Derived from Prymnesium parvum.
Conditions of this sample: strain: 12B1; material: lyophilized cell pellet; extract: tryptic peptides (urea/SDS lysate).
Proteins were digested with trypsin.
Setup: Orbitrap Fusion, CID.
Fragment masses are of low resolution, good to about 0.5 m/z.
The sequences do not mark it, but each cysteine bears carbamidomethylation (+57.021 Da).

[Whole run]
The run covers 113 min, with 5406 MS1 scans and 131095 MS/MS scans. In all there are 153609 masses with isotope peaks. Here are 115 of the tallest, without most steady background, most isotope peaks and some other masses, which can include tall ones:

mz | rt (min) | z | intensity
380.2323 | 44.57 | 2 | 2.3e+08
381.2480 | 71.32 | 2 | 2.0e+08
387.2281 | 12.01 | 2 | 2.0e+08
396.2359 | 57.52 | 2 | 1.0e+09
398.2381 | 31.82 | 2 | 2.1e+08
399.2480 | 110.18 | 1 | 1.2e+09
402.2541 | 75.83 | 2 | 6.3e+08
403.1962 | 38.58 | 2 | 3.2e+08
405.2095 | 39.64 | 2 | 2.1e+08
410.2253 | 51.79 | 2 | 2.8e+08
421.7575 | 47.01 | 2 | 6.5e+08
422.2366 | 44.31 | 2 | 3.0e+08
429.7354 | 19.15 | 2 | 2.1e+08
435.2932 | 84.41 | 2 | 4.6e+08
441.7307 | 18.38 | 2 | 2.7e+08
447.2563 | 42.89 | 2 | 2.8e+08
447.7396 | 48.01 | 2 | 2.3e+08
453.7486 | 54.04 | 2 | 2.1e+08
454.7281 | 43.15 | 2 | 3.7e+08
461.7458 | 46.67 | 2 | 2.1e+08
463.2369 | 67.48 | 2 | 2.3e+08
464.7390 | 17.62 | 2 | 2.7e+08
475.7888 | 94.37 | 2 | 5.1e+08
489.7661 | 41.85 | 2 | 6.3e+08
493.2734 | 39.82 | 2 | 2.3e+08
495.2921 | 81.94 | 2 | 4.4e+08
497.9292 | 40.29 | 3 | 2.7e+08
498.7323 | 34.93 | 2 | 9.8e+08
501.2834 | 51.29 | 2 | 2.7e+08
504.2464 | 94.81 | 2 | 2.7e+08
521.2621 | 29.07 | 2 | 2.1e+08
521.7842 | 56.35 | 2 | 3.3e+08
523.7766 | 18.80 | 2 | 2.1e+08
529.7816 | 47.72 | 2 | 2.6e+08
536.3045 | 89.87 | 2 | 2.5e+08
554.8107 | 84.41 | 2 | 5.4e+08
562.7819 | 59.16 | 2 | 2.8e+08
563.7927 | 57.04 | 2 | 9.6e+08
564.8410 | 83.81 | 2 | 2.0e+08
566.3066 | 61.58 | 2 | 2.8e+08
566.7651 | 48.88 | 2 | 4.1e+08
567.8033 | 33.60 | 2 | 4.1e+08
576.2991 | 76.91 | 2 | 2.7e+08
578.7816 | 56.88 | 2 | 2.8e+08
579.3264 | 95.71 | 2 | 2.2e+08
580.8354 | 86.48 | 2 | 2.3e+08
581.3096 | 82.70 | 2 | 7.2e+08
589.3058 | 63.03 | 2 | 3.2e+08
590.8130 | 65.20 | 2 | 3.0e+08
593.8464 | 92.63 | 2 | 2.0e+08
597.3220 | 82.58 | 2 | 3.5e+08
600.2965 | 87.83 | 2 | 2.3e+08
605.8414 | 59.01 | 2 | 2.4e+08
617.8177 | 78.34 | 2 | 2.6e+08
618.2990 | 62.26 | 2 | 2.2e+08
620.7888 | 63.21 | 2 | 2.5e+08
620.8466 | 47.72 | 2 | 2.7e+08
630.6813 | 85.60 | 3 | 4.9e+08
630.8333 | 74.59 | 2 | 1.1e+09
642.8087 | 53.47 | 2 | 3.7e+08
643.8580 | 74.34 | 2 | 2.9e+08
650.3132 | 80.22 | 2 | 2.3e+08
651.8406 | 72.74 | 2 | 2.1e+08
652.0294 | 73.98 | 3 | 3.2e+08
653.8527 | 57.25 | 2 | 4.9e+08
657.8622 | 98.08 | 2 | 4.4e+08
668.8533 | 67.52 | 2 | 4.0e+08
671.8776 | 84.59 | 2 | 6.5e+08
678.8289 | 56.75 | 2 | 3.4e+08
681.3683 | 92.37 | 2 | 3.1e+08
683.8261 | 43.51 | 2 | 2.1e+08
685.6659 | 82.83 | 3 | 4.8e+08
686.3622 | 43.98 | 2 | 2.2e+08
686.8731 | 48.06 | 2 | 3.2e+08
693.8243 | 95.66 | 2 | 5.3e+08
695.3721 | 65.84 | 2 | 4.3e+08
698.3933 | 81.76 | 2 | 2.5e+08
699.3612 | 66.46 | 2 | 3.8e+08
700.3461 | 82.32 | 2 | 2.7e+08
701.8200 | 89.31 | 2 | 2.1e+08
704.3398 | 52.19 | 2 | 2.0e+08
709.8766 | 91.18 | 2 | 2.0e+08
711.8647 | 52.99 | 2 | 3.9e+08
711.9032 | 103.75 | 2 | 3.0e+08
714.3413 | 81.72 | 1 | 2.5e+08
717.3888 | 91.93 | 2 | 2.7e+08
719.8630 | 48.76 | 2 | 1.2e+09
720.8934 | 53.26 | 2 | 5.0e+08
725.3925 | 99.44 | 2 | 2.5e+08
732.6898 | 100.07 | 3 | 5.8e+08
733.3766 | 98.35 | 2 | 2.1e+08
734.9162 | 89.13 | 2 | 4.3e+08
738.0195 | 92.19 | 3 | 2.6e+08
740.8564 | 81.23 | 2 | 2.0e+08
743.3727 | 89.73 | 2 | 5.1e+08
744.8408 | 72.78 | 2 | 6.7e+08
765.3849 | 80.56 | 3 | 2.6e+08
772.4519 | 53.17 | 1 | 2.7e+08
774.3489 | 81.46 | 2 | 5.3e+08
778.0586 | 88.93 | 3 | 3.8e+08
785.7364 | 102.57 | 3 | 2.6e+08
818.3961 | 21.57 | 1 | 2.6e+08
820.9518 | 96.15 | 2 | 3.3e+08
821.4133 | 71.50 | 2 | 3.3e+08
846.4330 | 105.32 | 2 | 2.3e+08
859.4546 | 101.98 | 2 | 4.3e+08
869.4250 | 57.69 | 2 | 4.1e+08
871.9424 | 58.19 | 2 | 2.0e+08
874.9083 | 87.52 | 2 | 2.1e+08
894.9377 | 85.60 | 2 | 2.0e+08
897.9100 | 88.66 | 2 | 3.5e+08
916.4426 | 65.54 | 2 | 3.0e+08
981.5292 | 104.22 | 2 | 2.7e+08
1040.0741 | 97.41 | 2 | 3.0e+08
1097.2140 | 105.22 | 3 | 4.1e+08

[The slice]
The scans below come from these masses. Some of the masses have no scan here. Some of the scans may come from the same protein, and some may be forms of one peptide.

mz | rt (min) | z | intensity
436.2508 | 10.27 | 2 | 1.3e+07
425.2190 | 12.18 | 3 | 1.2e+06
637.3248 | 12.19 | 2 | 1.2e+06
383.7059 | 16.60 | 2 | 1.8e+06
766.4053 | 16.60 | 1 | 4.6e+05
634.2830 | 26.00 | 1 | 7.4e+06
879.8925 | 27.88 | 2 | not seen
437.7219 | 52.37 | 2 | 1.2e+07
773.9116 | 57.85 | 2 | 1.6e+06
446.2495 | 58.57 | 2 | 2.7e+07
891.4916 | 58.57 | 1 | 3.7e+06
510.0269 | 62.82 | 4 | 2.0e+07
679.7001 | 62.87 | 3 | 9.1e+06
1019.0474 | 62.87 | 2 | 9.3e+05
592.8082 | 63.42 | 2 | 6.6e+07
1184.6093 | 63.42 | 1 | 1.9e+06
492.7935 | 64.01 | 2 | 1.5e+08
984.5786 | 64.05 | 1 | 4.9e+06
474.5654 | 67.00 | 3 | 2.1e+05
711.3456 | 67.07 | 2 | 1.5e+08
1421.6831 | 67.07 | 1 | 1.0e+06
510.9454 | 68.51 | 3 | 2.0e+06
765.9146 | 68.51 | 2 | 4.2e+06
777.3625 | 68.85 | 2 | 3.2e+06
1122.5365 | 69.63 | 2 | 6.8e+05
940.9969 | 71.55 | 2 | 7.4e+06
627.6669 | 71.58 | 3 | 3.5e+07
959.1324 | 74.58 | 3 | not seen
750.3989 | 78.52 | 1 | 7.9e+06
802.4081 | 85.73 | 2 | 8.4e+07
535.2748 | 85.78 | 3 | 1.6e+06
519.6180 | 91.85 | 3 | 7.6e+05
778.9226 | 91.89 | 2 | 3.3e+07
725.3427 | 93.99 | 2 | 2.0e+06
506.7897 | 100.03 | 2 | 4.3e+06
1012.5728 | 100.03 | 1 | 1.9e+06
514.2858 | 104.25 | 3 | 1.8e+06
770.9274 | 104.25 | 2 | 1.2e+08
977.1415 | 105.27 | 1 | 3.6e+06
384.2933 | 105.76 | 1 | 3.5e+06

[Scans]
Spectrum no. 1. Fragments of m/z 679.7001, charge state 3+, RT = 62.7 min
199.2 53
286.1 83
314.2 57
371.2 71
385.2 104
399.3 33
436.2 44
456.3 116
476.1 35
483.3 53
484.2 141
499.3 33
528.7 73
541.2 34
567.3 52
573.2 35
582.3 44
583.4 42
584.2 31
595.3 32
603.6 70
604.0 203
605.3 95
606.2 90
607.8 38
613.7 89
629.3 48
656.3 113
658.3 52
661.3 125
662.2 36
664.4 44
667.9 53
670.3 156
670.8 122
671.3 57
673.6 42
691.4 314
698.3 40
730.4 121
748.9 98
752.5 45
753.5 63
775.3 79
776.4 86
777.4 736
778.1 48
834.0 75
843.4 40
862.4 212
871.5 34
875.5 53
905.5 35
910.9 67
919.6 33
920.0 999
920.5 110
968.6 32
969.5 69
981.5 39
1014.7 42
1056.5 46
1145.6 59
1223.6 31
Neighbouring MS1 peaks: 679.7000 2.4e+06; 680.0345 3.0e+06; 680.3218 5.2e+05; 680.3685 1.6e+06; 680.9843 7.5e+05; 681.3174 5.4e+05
Labelled peaks: 871.5 y8+, 1056.5 y10+, 528.7 y10++, 691.4 y13++, 748.9 y14++, 777.4 y15++, 834.0 y16++, 862.4 y17++, 920.0 y18++, 613.7 y18+++, 969.5 y19++, 199.2 b2+, 314.2 b3+, 371.2 b4+, 484.2 b5+, 541.2 b6+, 656.3 b7+, 753.5 b8+, 981.5 b10+, 1223.6 b13+, 661.3 b14++, 385.2 y3-NH3+, 499.3 y4-H2O+, 456.3 a5+, 286.1 a3+ or y2-NH3+
Suggested sequence: VVDGLGDPIDGKGPVTDVKR - 99%

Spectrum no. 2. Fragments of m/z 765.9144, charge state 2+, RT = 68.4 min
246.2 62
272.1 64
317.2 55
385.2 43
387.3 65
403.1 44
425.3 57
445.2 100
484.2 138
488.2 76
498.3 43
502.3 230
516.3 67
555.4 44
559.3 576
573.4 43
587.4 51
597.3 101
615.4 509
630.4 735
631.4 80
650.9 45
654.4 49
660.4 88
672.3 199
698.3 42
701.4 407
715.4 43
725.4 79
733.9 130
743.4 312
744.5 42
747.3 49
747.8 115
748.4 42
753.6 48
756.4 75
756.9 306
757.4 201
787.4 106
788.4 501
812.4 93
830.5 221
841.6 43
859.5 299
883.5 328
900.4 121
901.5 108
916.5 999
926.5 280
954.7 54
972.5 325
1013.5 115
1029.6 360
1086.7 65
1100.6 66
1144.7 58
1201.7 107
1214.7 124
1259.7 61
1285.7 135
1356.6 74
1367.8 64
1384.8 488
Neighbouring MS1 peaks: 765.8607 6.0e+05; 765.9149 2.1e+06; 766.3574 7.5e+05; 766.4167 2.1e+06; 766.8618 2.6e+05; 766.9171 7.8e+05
Labelled peaks: 246.2 y2+, 317.2 y3+, 445.2 y4+, 559.3 y5+, 630.4 y6+, 701.4 y7+, 788.4 y8+, 859.5 y9+, 916.5 y10+, 1029.6 y11+, 1100.6 y12+, 1201.7 y13+, 650.9 y14++, 502.3 b5+, 615.4 b6+, 672.3 b7+, 743.4 b8+, 830.5 b9+, 972.5 b11+, 1086.7 b12+, 1214.7 b13+, 1285.7 b14+, 1384.8 b15+, 484.2 b5-H2O+, 597.3 b6-H2O+, 654.4 b7-H2O+, 725.4 b8-H2O+, 812.4 b9-H2O+, 883.5 b10-H2O+, 1367.8 b15-NH3+, 587.4 a6+, 715.4 a8+, 756.9 p-H2O++, 631.4 y6+ 13C, 744.5 b8+ 13C
Suggested sequence: MVVTAIGASAANQAVK - 99%

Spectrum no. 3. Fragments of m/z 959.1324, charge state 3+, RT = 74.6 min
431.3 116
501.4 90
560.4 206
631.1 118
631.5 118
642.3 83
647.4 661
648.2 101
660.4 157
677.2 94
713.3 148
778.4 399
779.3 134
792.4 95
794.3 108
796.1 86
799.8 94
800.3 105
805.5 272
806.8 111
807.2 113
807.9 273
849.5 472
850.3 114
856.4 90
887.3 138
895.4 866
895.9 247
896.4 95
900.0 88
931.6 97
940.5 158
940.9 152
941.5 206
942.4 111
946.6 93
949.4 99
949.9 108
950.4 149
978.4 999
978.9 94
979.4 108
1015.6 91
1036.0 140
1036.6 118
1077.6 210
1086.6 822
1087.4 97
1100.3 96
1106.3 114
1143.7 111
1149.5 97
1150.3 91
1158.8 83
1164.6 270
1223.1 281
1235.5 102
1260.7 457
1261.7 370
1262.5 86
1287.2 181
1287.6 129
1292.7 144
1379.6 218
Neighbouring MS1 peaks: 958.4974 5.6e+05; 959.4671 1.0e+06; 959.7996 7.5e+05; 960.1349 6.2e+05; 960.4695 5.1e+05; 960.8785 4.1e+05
Labelled peaks: 431.3 y3+, 560.4 y4+, 647.4 y5+, 778.4 y6+, 849.5 y7+, 978.4 y8+, 1077.6 y9+, 1164.6 y10+, 1235.5 y11+, 1292.7 y12+, 1379.6 y13+, 895.4 y18++, 1036.0 y21++, 1100.3 y22++, 805.5 b8+, 1015.6 b10+, 1086.6 b11+, 713.3 b15++, 792.4 b17++, 856.4 b19++, 900.0 b20++, 949.4 b21++, 1158.8 b25++, 1223.1 b26++, 1287.2 b27++, 648.2 y5+ 13C, 779.3 y6+ 13C, 850.3 y7+ 13C
Suggested sequence: AAGSYNLKPLAPGGQASGASVEAMSEQQR - 99%

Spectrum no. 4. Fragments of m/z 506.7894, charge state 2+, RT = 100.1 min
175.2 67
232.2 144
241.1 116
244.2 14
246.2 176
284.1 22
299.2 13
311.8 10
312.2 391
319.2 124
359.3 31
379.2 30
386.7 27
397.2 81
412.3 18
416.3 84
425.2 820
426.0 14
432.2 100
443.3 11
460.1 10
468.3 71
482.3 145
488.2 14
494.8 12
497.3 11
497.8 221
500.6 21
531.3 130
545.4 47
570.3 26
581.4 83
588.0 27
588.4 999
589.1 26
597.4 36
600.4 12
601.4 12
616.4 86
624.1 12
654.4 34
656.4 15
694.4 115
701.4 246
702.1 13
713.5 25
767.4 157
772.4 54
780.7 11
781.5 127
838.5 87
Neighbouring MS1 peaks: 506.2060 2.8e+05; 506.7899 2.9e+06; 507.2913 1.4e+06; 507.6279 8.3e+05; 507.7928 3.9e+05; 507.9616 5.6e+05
Labelled peaks: 175.2 y1+, 246.2 y2+, 359.3 y3+, 416.3 y4+, 531.3 y5+, 588.4 y6+, 701.4 y7+, 772.4 y8+, 386.7 y8++, 241.1 b2+, 312.2 b3+, 425.2 b4+, 482.3 b5+, 597.4 b6+, 654.4 b7+, 767.4 b8+, 838.5 b9+, 570.3 y6-H2O+, 284.1 a3+, 497.8 p-H2O++
Suggested sequence: [Formyl]-VLAIGDGIAR - 90%

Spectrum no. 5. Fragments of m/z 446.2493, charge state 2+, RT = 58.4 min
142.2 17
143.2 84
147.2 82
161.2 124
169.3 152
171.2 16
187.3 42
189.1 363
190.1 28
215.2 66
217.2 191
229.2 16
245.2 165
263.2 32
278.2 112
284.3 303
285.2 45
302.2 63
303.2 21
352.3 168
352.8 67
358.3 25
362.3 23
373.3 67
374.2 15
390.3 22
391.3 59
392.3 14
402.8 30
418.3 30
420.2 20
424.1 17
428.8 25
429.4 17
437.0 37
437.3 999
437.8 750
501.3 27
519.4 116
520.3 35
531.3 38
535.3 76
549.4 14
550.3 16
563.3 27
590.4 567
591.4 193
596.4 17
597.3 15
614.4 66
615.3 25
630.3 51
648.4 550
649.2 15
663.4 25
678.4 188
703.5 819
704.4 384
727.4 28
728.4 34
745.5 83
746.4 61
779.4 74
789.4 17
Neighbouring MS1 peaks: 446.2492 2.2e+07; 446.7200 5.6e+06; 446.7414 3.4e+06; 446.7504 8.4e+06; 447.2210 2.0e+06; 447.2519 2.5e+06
Labelled peaks: 147.2 y1+, 278.2 y2+, 391.3 y3+, 519.4 y4+, 590.4 y5+, 703.5 y6+, 352.3 y6++, 402.8 y7++, 189.1 b2+, 302.2 b3+, 501.3 b5+, 614.4 b6+, 745.5 b7+, 171.2 b2-H2O+, 284.3 b3-H2O+, 596.4 b6-H2O+, 727.4 b7-H2O+, 728.4 b7-NH3+, 161.2 a2+, 437.3 p-H2O++, 392.3 y3+ 13C, 520.3 y4+ 13C, 591.4 y5+ 13C, 615.3 b6+ 13C, 704.4 y6+ 13C
Suggested sequence: STIAQLMK - 99%

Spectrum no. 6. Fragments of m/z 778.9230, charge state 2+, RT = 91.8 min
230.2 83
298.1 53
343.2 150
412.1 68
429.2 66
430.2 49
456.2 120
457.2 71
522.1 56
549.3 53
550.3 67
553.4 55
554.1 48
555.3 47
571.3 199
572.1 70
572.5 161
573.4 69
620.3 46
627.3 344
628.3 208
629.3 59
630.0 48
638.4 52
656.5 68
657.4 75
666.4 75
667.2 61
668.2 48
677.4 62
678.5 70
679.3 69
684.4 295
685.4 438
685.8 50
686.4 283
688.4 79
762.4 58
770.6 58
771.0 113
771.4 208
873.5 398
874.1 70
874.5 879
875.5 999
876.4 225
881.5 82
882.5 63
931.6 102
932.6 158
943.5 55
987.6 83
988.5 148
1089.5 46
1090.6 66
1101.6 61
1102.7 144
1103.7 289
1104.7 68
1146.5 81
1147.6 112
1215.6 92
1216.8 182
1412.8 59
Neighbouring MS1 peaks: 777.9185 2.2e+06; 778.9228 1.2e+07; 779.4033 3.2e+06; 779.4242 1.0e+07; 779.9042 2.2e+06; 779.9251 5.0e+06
Labelled peaks: 549.3 y5+, 620.3 y6+, 677.4 y7+, 873.5 y9+, 1101.6 y11+, 230.2 b3+, 343.2 b4+, 456.2 b5+, 571.3 b6+, 684.4 b7+, 553.4 b6-H2O+, 666.4 b7-H2O+, 656.5 a7+
Suggested sequence: TGAIIDIPVGAGM[Oxidation]LGR - 90%

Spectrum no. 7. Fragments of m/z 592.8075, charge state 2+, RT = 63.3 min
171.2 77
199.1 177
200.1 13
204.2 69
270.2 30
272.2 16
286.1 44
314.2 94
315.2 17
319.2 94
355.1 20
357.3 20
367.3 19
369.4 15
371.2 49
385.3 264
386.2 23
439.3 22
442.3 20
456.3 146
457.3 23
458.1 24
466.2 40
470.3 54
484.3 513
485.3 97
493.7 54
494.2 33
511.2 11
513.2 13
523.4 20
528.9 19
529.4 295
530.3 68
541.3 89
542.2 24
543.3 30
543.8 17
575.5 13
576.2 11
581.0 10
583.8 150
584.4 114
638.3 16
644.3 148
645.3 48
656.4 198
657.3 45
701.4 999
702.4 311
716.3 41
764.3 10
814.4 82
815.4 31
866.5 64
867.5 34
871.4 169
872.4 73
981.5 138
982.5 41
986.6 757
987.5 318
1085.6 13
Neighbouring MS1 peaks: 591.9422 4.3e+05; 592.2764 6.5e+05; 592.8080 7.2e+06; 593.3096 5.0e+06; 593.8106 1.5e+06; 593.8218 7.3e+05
Compared with scan 1, the neutral mass is about 852.48 Da lighter. Recurring here: that scan's b2+, b3+, b4+, b5+, b6+, b7+ and b10+. Shifted by that mass, divided by the ion's charge: scan 1's y10+ to 204.2 (y2+ here), y18++ to 493.7 (y10++ here), y19++ to 543.3 (y11++ here).
Labelled peaks: 204.2 y2+, 319.2 y3+, 529.4 y5+, 644.3 y6+, 701.4 y7+, 814.4 y8+, 871.4 y9+, 986.6 y10+, 493.7 y10++, 543.3 y11++, 199.1 b2+, 314.2 b3+, 371.2 b4+, 484.3 b5+, 541.3 b6+, 656.4 b7+, 866.5 b9+, 981.5 b10+, 466.2 b5-H2O+, 523.4 b6-H2O+, 638.3 b7-H2O+, 171.2 a2+, 286.1 a3+, 456.3 a5+, 583.8 p-H2O++, 485.3 b5+ 13C, 530.3 y5+ 13C, 542.2 b6+ 13C, 645.3 y6+ 13C, 657.3 b7+ 13C, 702.4 y7+ 13C, 815.4 y8+ 13C, 867.5 b9+ 13C, 872.4 y9+ 13C, 982.5 b10+ 13C, 987.5 y10+ 13C
Suggested sequence: VVDGLGDPIDGK - 99%

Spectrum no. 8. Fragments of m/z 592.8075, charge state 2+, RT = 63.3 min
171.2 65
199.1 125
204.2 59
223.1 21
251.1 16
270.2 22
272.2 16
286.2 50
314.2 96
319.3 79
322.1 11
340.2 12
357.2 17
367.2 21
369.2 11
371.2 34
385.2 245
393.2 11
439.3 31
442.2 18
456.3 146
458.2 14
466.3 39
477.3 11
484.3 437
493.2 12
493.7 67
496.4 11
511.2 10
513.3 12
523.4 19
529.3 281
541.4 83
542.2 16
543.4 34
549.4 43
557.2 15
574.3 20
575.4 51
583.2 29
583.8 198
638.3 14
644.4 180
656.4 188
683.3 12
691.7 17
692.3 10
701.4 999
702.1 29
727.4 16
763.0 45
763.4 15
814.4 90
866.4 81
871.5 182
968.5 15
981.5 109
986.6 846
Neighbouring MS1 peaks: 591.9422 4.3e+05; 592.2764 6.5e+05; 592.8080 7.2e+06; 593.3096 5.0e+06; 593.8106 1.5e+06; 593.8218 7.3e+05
The same precursor as scan 7 and at about the same time. Recurring here: that scan's y5+, y6+, y7+, y8+, y9+, y10+, y10++ and y11++.
Labelled peaks: 204.2 y2+, 319.3 y3+, 529.3 y5+, 644.4 y6+, 701.4 y7+, 814.4 y8+, 871.5 y9+, 986.6 y10+, 493.7 y10++, 543.4 y11++, 199.1 b2+, 314.2 b3+, 371.2 b4+, 484.3 b5+, 541.4 b6+, 656.4 b7+, 866.4 b9+, 981.5 b10+, 466.3 b5-H2O+, 171.2 a2+, 286.2 a3+, 456.3 a5+, 583.8 p-H2O++
Suggested sequence: VVDGLGDPIDGK - 99%

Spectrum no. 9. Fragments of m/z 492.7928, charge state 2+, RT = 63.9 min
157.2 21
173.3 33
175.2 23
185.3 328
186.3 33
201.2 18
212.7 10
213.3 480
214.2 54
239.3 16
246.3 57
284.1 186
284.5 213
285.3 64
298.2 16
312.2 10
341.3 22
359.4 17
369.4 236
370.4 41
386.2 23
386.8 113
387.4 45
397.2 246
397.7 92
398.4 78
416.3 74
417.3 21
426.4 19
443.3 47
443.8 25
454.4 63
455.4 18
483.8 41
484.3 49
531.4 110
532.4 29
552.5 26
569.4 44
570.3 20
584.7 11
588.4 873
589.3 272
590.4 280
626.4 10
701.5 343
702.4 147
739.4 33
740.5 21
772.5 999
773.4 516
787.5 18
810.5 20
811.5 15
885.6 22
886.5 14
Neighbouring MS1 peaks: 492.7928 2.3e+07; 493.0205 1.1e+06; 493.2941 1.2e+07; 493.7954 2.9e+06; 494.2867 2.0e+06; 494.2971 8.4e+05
Compared with scan 4, the neutral mass is about 27.99 Da lighter. Shared peaks include scan 4's y1+, y2+, y4+, y5+, y6+, y7+, y8+ and y8++. Moved by the same mass: scan 4's b2+ to 213.3, b3+ to 284.5, b4+ to 397.2, b5+ to 454.4, b6+ to 569.4.
Labelled peaks: 175.2 y1+, 246.3 y2+, 416.3 y4+, 531.4 y5+, 588.4 y6+, 701.5 y7+, 772.5 y8+, 386.8 y8++, 885.6 y9+, 443.3 y9++, 213.3 b2+, 284.5 b3+, 397.2 b4+, 454.4 b5+, 569.4 b6+, 626.4 b7+, 739.4 b8+, 810.5 b9+, 157.2 y1-H2O+, 341.3 y3-H2O+, 185.3 a2+, 369.4 a4+, 417.3 y4+ 13C, 455.4 b5+ 13C, 532.4 y5+ 13C, 589.3 y6+ 13C, 702.4 y7+ 13C, 740.5 b8+ 13C, 773.4 y8+ 13C, 886.5 y9+ 13C
Suggested sequence: VLAIGDGIAR - 99%

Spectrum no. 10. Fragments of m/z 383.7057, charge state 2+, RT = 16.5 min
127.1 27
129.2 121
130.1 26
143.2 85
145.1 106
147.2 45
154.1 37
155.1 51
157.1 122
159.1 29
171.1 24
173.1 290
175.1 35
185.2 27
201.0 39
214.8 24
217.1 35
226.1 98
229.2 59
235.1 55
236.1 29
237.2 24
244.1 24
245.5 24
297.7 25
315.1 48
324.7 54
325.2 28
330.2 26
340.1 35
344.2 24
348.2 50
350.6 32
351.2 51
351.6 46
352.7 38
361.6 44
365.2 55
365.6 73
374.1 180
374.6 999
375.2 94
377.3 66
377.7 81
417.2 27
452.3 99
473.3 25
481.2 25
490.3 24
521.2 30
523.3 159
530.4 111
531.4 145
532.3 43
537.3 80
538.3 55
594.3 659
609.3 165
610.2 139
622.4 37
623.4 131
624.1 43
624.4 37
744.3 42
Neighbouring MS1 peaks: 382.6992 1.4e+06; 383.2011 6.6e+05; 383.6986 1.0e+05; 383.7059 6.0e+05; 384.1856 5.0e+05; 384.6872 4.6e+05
Labelled peaks: 147.2 y1+, 452.3 y4+, 523.3 y5+, 594.3 y6+, 173.1 b2+, 244.1 b3+, 315.1 b4+, 473.3 b6+, 129.2 y1-H2O+, 155.1 b2-H2O+, 226.1 b3-H2O+, 145.1 a2+, 374.6 p-H2O++
Suggested sequence: ATAAASFK - 98%

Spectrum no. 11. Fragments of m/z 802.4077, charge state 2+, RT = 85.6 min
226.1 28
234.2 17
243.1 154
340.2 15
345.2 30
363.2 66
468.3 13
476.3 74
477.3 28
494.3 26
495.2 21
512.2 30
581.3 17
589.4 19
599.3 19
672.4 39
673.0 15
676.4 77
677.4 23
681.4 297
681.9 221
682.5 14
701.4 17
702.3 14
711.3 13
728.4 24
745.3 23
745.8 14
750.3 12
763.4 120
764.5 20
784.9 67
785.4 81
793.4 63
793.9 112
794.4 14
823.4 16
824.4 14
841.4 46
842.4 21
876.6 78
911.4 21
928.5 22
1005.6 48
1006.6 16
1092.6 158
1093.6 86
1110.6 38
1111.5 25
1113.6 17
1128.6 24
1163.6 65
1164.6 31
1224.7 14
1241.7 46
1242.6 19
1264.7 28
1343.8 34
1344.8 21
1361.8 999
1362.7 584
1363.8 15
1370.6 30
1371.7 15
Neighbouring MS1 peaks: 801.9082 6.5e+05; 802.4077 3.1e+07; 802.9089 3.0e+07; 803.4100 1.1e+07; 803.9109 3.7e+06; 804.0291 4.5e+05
Labelled peaks: 234.2 y2+, 363.2 y3+, 476.3 y4+, 589.4 y5+, 676.4 y6+, 763.4 y7+, 876.6 y8+, 1005.6 y9+, 1092.6 y10+, 1163.6 y11+, 1264.7 y12+, 1361.8 y13+, 681.4 y13++, 243.1 b2+, 512.2 b5+, 599.3 b6+, 728.4 b7+, 841.4 b8+, 928.5 b9+, 1128.6 b11+, 1241.7 b12+, 1370.6 b13+, 345.2 y3-H2O+, 1343.8 y13-H2O+, 672.4 y13-H2O++, 226.1 b2-NH3+, 494.3 b5-H2O+, 581.3 b6-H2O+, 823.4 b8-H2O+, 911.4 b9-NH3+, 1110.6 b11-H2O+, 793.4 p-H2O++, 477.3 y4+ 13C, 677.4 y6+ 13C, 764.5 y7+ 13C, 842.4 b8+ 13C, 1006.6 y9+ 13C, 1093.6 y10+ 13C, 1164.6 y11+ 13C, 1242.6 b12+ 13C, 1344.8 y13-H2O+ 13C, 1362.7 y13+ 13C, 1371.7 b13+ 13C
Suggested sequence: NQPTASELSSIIESK - 99%

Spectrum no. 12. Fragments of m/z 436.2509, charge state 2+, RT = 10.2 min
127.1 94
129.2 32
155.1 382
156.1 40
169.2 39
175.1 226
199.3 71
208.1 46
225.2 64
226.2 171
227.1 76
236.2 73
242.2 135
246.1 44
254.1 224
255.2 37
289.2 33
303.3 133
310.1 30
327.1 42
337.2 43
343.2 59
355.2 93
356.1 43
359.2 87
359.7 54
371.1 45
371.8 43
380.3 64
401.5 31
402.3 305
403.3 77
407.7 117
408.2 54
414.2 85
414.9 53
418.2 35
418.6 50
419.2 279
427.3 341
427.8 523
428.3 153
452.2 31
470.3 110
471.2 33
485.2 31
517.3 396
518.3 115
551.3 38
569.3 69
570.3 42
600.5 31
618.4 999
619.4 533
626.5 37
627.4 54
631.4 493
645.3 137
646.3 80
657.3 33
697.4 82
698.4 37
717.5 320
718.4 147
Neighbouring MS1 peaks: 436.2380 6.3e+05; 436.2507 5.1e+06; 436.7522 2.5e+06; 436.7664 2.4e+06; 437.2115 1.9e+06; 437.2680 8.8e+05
Labelled peaks: 175.1 y1+, 303.3 y2+, 402.3 y3+, 517.3 y4+, 618.4 y5+, 717.5 y6+, 359.2 y6++, 407.7 y7++, 155.1 b2+, 254.1 b3+, 355.2 b4+, 470.3 b5+, 569.3 b6+, 697.4 b7+, 600.5 y5-H2O+, 236.2 b3-H2O+, 337.2 b4-H2O+, 452.2 b5-H2O+, 551.3 b6-H2O+, 127.1 a2+, 226.2 a3+, 427.3 p-H2O++, 403.3 y3+ 13C, 471.2 b5+ 13C, 518.3 y4+ 13C, 619.4 y5+ 13C, 698.4 b7+ 13C, 718.4 y6+ 13C
Suggested sequence: GPVTDVKR - 99%

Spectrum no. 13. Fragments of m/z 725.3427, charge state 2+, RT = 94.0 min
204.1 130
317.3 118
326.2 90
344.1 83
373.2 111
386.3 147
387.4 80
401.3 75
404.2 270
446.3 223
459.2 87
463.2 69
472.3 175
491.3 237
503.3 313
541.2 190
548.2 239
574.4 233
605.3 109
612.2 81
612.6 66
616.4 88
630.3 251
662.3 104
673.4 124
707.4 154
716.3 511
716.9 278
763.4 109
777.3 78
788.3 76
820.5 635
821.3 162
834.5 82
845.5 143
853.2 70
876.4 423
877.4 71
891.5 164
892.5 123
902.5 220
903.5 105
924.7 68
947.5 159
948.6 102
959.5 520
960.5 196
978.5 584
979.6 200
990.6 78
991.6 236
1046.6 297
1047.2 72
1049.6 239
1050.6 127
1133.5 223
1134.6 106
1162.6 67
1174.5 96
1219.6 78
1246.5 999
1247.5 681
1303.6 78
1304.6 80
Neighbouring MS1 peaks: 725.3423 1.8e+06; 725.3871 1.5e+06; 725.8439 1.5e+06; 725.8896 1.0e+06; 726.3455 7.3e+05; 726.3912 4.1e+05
Labelled peaks: 204.1 y2+, 317.3 y3+, 446.3 y4+, 574.4 y5+, 673.4 y6+, 788.3 y7+, 845.5 y8+, 902.5 y9+, 959.5 y10+, 344.1 b3+, 491.3 b4+, 548.2 b5+, 605.3 b6+, 662.3 b7+, 777.3 b8+, 876.4 b9+, 1133.5 b11+, 1246.5 b12+, 1303.6 b13+, 326.2 b3-H2O+, 463.2 a4+, 716.3 p-H2O++, 877.4 b9+ 13C, 903.5 y9+ 13C, 960.5 y10+ 13C, 1134.6 b11+ 13C, 1247.5 b12+ 13C
Suggested sequence: [Formyl]-ISDFGGGDVQEIGK - 90%

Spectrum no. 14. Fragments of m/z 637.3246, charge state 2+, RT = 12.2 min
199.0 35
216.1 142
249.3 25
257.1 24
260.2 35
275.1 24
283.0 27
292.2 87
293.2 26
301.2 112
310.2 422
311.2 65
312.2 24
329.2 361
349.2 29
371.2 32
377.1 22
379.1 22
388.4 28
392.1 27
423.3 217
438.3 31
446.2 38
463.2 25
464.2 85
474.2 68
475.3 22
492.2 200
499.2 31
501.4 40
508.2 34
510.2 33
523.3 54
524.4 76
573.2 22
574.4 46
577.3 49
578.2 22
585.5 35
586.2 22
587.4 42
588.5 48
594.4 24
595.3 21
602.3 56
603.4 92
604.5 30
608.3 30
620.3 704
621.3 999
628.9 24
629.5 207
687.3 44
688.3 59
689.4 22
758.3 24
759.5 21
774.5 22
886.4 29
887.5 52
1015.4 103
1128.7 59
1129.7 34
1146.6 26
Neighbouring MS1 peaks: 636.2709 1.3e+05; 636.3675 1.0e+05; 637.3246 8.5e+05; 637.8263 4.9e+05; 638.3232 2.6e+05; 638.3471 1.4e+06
Labelled peaks: 260.2 y2+, 388.4 y3+, 587.4 y5+, 501.4 b5+, 687.3 b7+, 758.3 b8+, 886.4 b9+
Suggested sequence: RASGEGEAQQLK - 90%

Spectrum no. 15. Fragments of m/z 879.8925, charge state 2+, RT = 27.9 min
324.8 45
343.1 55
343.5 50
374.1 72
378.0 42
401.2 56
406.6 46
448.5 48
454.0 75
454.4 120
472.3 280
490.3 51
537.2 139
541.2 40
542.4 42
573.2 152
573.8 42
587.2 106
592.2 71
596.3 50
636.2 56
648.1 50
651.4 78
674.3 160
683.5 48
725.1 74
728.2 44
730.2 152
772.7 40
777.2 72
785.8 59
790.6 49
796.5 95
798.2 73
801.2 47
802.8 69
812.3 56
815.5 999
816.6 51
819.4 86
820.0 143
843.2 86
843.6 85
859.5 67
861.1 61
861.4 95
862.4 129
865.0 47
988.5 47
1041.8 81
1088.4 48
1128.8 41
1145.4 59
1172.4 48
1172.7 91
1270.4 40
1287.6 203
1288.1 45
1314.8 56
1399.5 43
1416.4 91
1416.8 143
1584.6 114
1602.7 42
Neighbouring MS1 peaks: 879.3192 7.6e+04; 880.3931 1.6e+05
Labelled peaks: 343.1 y3+, 472.3 y4+, 587.2 y5+, 1088.4 y9+, 1145.4 y10+, 573.2 y10++, 730.2 y13++, 1172.7 b11+, 1287.6 b12+, 1416.8 b13+, 1584.6 b15+, 454.4 y4-H2O+, 596.3 b6-H2O+, 1270.4 b12-NH3+, 1399.5 b13-NH3+
Suggested sequence: ALDQADGTERDDEPAR - 98%

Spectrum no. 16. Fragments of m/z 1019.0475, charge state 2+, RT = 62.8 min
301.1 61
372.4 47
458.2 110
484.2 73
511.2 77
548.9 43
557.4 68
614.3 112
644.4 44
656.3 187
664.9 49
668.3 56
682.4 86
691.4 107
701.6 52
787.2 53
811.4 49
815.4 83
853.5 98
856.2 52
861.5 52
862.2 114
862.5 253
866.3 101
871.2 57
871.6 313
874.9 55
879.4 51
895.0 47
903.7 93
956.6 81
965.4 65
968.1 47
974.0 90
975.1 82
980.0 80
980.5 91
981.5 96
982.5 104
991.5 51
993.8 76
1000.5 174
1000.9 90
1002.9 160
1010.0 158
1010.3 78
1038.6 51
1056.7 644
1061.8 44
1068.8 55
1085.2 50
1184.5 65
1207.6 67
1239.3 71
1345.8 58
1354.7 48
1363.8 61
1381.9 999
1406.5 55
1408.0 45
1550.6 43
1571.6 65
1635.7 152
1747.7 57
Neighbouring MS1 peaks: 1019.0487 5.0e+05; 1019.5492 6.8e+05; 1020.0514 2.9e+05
The same neutral mass as scan 1, at another charge and at about the same time. Recurring here: scan 1's b5+, b7+, b10+, y8+, y10+, y13++ and y17++.
Labelled peaks: 871.6 y8+, 1056.7 y10+, 1381.9 y13+, 691.4 y13++, 862.5 y17++, 484.2 b5+, 656.3 b7+, 866.3 b9+, 981.5 b10+, 1635.7 b17+, 982.5 y9-NH3+, 1363.8 y13-H2O+, 682.4 y13-H2O++, 853.5 y8-H2O+ or y17-H2O++, 1010.0 p-H2O++
Suggested sequence: VVDGLGDPIDGKGPVTDVKR - 90%

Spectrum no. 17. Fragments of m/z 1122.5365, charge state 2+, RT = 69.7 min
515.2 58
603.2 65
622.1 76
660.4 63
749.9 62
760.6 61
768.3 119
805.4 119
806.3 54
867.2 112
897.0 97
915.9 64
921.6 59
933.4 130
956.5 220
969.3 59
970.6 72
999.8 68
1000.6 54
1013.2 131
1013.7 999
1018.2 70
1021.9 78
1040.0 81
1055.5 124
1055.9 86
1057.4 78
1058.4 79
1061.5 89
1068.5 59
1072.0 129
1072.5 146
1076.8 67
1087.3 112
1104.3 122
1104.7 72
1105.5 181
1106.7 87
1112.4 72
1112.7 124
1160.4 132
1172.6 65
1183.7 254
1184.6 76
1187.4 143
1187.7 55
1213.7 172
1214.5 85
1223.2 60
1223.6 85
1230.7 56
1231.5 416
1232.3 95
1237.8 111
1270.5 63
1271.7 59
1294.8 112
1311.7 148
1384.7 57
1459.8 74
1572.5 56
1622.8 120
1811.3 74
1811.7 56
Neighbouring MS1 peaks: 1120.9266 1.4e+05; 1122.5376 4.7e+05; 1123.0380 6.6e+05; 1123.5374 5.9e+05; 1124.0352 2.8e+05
Labelled peaks: 660.4 y6+, 956.5 y9+, 1013.7 y10+, 1112.7 y11+, 1183.7 y12+, 1311.7 y13+, 1622.8 y16+, 622.1 b5+, 933.4 b8+, 1061.5 b9+, 1231.5 b11+, 1294.8 y13-NH3+, 1213.7 b11-H2O+, 1270.5 b12-H2O+, 1184.6 y12+ 13C, 1271.7 b12-H2O+ 13C
Suggested sequence: SCVDCPTLQAVGPQATNQAVK - 90%

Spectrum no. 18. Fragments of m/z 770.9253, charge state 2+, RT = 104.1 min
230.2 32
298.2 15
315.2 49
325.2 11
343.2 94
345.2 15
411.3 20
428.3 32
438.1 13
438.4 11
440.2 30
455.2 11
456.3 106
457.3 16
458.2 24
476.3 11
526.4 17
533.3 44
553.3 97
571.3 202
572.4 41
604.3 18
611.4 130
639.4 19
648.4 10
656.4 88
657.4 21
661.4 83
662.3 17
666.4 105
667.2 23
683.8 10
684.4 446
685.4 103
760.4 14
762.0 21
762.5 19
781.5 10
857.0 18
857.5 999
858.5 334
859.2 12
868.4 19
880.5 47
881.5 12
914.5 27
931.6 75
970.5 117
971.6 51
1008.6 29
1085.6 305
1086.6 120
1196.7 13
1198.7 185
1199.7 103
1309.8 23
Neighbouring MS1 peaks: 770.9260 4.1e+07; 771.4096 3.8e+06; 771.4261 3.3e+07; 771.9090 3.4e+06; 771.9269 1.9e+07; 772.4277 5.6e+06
Against scan 6, this peptide measures about 16.00 Da lighter. The peaks in common include that scan's b3+, b4+, b5+, b6+ and b7+. Shifted by that mass: that scan's y5+ to 533.3, y6+ to 604.3, y7+ to 661.4, y9+ to 857.5, y11+ to 1085.6.
Labelled peaks: 476.3 y4+, 533.3 y5+, 604.3 y6+, 661.4 y7+, 857.5 y9+, 970.5 y10+, 1085.6 y11+, 1198.7 y12+, 230.2 b3+, 343.2 b4+, 456.3 b5+, 571.3 b6+, 684.4 b7+, 781.5 b8+, 880.5 b9+, 1008.6 b11+, 1196.7 b13+, 1309.8 b14+, 458.2 y4-H2O+, 325.2 b4-H2O+, 553.3 b6-H2O+, 666.4 b7-H2O+, 315.2 a4+, 428.3 a5+, 656.4 a7+ or y13++, 762.0 p-H2O++, 457.3 b5+ 13C, 572.4 b6+ 13C, 662.3 y7+ 13C, 685.4 b7+ 13C, 858.5 y9+ 13C, 881.5 b9+ 13C, 971.6 y10+ 13C, 1086.6 y11+ 13C, 1199.7 y12+ 13C
Suggested sequence: TGAIIDIPVGAGMLGR - 99%

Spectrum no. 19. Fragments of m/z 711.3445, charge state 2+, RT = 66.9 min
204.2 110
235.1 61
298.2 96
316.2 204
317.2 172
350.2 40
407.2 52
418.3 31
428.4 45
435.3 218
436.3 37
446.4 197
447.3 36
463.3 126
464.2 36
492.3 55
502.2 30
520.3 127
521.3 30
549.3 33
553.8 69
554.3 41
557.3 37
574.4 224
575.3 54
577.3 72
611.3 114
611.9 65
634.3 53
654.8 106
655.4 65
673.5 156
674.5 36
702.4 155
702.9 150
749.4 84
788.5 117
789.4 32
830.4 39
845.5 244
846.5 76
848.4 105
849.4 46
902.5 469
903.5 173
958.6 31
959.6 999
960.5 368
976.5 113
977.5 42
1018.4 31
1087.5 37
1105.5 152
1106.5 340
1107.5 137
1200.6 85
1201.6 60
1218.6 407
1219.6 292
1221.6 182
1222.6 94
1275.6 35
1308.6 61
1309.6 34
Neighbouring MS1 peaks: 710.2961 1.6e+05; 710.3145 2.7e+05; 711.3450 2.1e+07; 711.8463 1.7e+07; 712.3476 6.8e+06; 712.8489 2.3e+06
Against scan 13, the neutral mass is about 28.00 Da lighter. The peaks in common include scan 13's y3+, y4+, y5+, y6+, y7+, y8+, y9+ and y10+. Moved by the same mass: scan 13's b3+ to 316.2, b4+ to 463.3, b5+ to 520.3, b6+ to 577.3, b7+ to 634.3.
Labelled peaks: 204.2 y2+, 317.2 y3+, 446.4 y4+, 574.4 y5+, 673.5 y6+, 788.5 y7+, 845.5 y8+, 902.5 y9+, 959.6 y10+, 1106.5 y11+, 553.8 y11++, 1221.6 y12+, 611.3 y12++, 1308.6 y13+, 654.8 y13++, 316.2 b3+, 463.3 b4+, 520.3 b5+, 577.3 b6+, 634.3 b7+, 749.4 b8+, 848.4 b9+, 976.5 b10+, 1105.5 b11+, 1218.6 b12+, 1275.6 b13+, 428.4 y4-H2O+, 557.3 y5-NH3+, 298.2 b3-H2O+, 502.2 b5-H2O+, 830.4 b9-H2O+, 958.6 b10-H2O+, 1087.5 b11-H2O+, 1200.6 b12-H2O+, 435.3 a4+, 492.3 a5+, 549.3 a6+, 702.4 p-H2O++, 447.3 y4+ 13C, 464.2 b4+ 13C, 521.3 b5+ 13C, 575.3 y5+ 13C, 674.5 y6+ 13C, 789.4 y7+ 13C, 846.5 y8+ 13C, 849.4 b9+ 13C, 903.5 y9+ 13C, 960.5 y10+ 13C, 977.5 b10+ 13C, 1107.5 y11+ 13C, 1219.6 b12+ 13C, 1222.6 y12+ 13C, 1309.6 y13+ 13C
Suggested sequence: ISDFGGGDVQEIGK - 99%

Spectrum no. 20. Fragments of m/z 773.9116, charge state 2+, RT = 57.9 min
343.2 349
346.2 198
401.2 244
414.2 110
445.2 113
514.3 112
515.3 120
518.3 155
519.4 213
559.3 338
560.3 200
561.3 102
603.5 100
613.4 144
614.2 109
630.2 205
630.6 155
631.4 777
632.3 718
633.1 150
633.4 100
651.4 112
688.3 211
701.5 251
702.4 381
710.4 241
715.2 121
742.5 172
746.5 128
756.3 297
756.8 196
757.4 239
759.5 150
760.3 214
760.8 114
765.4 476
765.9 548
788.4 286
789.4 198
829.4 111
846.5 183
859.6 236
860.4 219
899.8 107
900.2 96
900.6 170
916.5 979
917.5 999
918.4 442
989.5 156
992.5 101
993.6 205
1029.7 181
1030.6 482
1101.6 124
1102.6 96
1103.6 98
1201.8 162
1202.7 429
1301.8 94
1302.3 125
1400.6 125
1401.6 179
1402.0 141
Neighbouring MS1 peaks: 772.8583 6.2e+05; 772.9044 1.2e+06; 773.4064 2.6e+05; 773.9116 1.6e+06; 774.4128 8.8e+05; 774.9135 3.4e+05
Relative to scan 2, this peptide measures about 15.99 Da heavier. Shared peaks include scan 2's y4+, y5+, y7+, y8+, y9+, y10+ and y13+. Moved by the same mass: that scan's b5+ to 518.3, b6+ to 631.4, b7+ to 688.3, b8+ to 759.5, b9+ to 846.5.
Labelled peaks: 445.2 y4+, 559.3 y5+, 701.5 y7+, 788.4 y8+, 859.6 y9+, 916.5 y10+, 515.3 y11++, 1201.8 y13+, 346.2 b3+, 518.3 b5+, 631.4 b6+, 688.3 b7+, 759.5 b8+, 846.5 b9+, 917.5 b10+, 1301.8 b14+, 1400.6 b15+, 613.4 b6-H2O+ or y6-NH3+, 765.4 p-H2O++, 765.9 p-NH3++, 918.4 b10+ 13C
Suggested sequence: M[Oxidation]VVTAIGASAANQAVK - 99%

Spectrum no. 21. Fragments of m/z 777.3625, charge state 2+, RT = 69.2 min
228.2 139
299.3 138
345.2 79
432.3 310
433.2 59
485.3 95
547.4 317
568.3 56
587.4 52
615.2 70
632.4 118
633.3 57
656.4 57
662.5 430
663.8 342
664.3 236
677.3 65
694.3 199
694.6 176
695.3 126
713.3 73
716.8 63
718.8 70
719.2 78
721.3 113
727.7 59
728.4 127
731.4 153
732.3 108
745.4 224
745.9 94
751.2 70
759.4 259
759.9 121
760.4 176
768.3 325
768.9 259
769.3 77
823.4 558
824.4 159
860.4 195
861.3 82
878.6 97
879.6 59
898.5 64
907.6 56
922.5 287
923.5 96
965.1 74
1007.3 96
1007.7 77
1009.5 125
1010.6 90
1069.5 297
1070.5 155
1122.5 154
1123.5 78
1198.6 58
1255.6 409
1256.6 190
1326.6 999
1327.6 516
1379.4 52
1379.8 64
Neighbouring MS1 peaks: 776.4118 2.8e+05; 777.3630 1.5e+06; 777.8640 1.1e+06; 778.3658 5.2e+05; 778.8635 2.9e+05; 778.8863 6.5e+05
Labelled peaks: 345.2 y3+, 432.3 y4+, 547.4 y5+, 694.3 y6+, 823.4 y7+, 922.5 y8+, 1069.5 y9+, 1198.6 y10+, 1255.6 y11+, 1326.6 y12+, 663.8 y12++, 228.2 b2+, 299.3 b3+, 485.3 b5+, 632.4 b6+, 731.4 b7+, 860.4 b8+, 1007.7 b9+, 1122.5 b10+, 1379.8 b13+, 677.3 y6-NH3+, 718.8 y13-H2O++, 615.2 b6-NH3+, 713.3 b7-H2O+, 768.3 p-H2O++, 433.2 y4+ 13C, 633.3 b6+ 13C, 824.4 y7+ 13C, 861.3 b8+ 13C, 923.5 y8+ 13C, 1070.5 y9+ 13C, 1123.5 b10+ 13C, 1256.6 y11+ 13C, 1327.6 y12+ 13C
Suggested sequence: VQAGEM[Oxidation]VEFDSGLR - 99%

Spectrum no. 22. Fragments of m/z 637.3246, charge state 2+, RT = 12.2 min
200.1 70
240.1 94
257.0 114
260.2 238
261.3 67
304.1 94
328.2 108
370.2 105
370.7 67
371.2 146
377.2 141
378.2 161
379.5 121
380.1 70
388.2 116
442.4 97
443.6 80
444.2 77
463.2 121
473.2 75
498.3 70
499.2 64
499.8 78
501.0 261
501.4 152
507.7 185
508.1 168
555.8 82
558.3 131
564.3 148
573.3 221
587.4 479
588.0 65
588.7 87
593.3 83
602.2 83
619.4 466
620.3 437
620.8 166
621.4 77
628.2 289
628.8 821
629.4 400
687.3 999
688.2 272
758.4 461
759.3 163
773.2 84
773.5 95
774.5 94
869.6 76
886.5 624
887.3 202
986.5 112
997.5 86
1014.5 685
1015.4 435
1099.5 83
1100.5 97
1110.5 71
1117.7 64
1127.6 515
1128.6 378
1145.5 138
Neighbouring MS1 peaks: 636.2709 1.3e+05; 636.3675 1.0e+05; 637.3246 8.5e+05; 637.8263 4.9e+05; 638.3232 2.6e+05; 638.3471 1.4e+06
The same precursor as scan 14 and at about the same time. Recurring here: that scan's b5+, b7+, b8+, b9+, y2+, y3+ and y5+.
Labelled peaks: 260.2 y2+, 388.2 y3+, 587.4 y5+, 773.5 y7+, 1117.7 y11+, 501.4 b5+, 558.3 b6+, 687.3 b7+, 758.4 b8+, 886.5 b9+, 1014.5 b10+, 1127.6 b11+, 564.3 b11++, 370.2 y3-H2O+, 498.3 y4-H2O+, 1100.5 y11-NH3+, 997.5 b10-NH3+, 1110.5 b11-NH3+, 200.1 a2+, 473.2 a5+, 986.5 a10+, 628.8 p-H2O++, 688.2 b7+ 13C, 759.3 b8+ 13C, 887.3 b9+ 13C, 1015.4 b10+ 13C, 1128.6 b11+ 13C
Suggested sequence: RASGEGEAQQLK - 99%

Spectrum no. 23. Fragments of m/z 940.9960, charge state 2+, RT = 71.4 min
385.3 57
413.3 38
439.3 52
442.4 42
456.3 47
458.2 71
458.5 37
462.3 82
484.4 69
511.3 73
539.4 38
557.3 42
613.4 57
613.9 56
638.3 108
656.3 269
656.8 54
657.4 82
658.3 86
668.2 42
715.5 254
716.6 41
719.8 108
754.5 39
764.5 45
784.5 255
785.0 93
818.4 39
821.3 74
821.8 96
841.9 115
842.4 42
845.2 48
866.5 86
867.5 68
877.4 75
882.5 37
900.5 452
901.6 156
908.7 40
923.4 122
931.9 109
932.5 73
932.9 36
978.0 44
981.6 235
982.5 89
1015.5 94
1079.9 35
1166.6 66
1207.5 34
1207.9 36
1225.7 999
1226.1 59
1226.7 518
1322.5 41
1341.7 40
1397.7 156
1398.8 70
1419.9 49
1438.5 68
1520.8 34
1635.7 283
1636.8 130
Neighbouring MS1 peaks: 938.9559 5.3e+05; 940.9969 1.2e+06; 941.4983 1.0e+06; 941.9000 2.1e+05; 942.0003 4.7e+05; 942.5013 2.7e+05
Against scan 1, this peptide measures about 156.10 Da lighter. Recurring here: that scan's b7+ and b10+. Shifted by that mass, divided by the ion's charge: that scan's y8+ to 715.5 (y7+ here), y10+ to 900.5 (y9+ here), y13++ to 613.4 (y12++ here), y17++ to 784.5 (y16++ here), y18++ to 841.9 (y17++ here).
Labelled peaks: 462.3 y4+, 658.3 y6+, 715.5 y7+, 900.5 y9+, 1015.5 y10+, 1225.7 y12+, 613.4 y12++, 1397.7 y14+, 784.5 y16++, 841.9 y17++, 656.3 b7+, 866.5 b9+, 981.6 b10+, 1166.6 b12+, 1419.9 b15+, 1520.8 b16+, 1635.7 b17+, 638.3 b7-H2O+, 456.3 a5+, 931.9 p-H2O++, 716.6 y7+ 13C, 901.6 y9+ 13C, 982.5 b10+ 13C, 1398.8 y14+ 13C, 1636.8 b17+ 13C
Suggested sequence: VVDGLGDPIDGKGPVTDVK - 99%

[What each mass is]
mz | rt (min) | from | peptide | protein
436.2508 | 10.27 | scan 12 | GPVTDVKR | ATP synthase subunit alpha (A0AB34IZR1)
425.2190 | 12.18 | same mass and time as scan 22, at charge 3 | RASGEGEAQQLK | DNA/RNA-binding protein Alba-like domain-containing protein (A0AB34J9Y3)
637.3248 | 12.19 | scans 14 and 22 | RASGEGEAQQLK | DNA/RNA-binding protein Alba-like domain-containing protein (A0AB34J9Y3)
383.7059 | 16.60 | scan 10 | ATAAASFK | Ornithine aminotransferase (A0AB34JKV2)
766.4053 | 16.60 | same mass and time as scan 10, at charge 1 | ATAAASFK | Ornithine aminotransferase (A0AB34JKV2)
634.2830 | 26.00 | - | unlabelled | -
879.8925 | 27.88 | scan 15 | ALDQADGTERDDEPAR | S1 motif domain-containing protein (A0AB34JMS4)
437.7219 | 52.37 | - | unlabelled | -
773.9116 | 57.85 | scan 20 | M[Oxidation]VVTAIGASAANQAVK | DNA/RNA-binding protein Alba-like domain-containing protein (A0AB34J9Y3)
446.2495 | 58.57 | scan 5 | STIAQLMK | ATP synthase subunit alpha (A0AB34IZR1)
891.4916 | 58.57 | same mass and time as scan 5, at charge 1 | STIAQLMK | ATP synthase subunit alpha (A0AB34IZR1)
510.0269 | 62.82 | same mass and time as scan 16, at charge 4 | VVDGLGDPIDGKGPVTDVKR | ATP synthase subunit alpha (A0AB34IZR1)
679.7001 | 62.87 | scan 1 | VVDGLGDPIDGKGPVTDVKR | ATP synthase subunit alpha (A0AB34IZR1)
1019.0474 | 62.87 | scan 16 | VVDGLGDPIDGKGPVTDVKR | ATP synthase subunit alpha (A0AB34IZR1)
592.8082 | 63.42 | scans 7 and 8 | VVDGLGDPIDGK | ATP synthase subunit alpha (A0AB34IZR1)
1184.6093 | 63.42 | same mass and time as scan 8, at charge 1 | VVDGLGDPIDGK | ATP synthase subunit alpha (A0AB34IZR1)
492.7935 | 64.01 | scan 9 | VLAIGDGIAR | ATP synthase subunit alpha (A0AB34IZR1)
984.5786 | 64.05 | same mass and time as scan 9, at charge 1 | VLAIGDGIAR | ATP synthase subunit alpha (A0AB34IZR1)
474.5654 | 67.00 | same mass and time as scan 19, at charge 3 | ISDFGGGDVQEIGK | ATP synthase subunit alpha (A0AB34IZR1)
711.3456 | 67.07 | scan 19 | ISDFGGGDVQEIGK | ATP synthase subunit alpha (A0AB34IZR1)
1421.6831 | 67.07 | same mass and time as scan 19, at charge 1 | ISDFGGGDVQEIGK | ATP synthase subunit alpha (A0AB34IZR1)
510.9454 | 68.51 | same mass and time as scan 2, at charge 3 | MVVTAIGASAANQAVK | DNA/RNA-binding protein Alba-like domain-containing protein (A0AB34J9Y3)
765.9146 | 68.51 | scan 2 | MVVTAIGASAANQAVK | DNA/RNA-binding protein Alba-like domain-containing protein (A0AB34J9Y3)
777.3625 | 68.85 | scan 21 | VQAGEM[Oxidation]VEFDSGLR | ATP synthase subunit alpha (A0AB34IZR1)
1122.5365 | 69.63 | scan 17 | SCVDCPTLQAVGPQATNQAVK | DNA/RNA-binding protein Alba-like domain-containing protein (A0AB34J9Y3)
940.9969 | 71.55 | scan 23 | VVDGLGDPIDGKGPVTDVK | ATP synthase subunit alpha (A0AB34IZR1)
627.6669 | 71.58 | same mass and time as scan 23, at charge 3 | VVDGLGDPIDGKGPVTDVK | ATP synthase subunit alpha (A0AB34IZR1)
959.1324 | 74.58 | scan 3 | AAGSYNLKPLAPGGQASGASVEAMSEQQR | S1 motif domain-containing protein (A0AB34JMS4)
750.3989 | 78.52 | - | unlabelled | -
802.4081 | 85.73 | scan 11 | NQPTASELSSIIESK | ATP synthase subunit alpha (A0AB34IZR1)
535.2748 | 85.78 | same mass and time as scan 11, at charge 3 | NQPTASELSSIIESK | ATP synthase subunit alpha (A0AB34IZR1)
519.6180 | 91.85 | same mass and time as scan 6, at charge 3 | TGAIIDIPVGAGM[Oxidation]LGR | ATP synthase subunit alpha (A0AB34IZR1)
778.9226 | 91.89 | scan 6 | TGAIIDIPVGAGM[Oxidation]LGR | ATP synthase subunit alpha (A0AB34IZR1)
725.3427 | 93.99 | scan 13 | [Formyl]-ISDFGGGDVQEIGK | ATP synthase subunit alpha (A0AB34IZR1)
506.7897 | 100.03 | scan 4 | [Formyl]-VLAIGDGIAR | ATP synthase subunit alpha (A0AB34IZR1)
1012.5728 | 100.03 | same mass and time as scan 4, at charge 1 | [Formyl]-VLAIGDGIAR | ATP synthase subunit alpha (A0AB34IZR1)
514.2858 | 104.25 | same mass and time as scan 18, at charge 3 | TGAIIDIPVGAGMLGR | ATP synthase subunit alpha (A0AB34IZR1)
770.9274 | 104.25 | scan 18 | TGAIIDIPVGAGMLGR | ATP synthase subunit alpha (A0AB34IZR1)
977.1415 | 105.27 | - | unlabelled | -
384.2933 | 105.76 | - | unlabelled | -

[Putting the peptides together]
- Scans 1, 4, 5, 6, 7, 8, 9, 11, 12, 13, 16, 18, 19, 21 and 23: 10 peptides of ATP synthase subunit alpha (AB1Y20_004605, A0AB34IZR1). These scans cover residues 72-110, 117-130, 161-196 and 281-288 of its 580 residues.
- Scans 2, 14, 17, 20 and 22: 3 peptides of DNA/RNA-binding protein Alba-like domain-containing protein (AB1Y20_002190, A0AB34J9Y3). These scans cover residues 60-80, 123-134 and 158-173 of its 222 residues.
- Scans 3 and 15: 2 peptides of S1 motif domain-containing protein (AB1Y20_017274, A0AB34JMS4). These scans cover residues 188-203 and 388-416 of its 479 residues.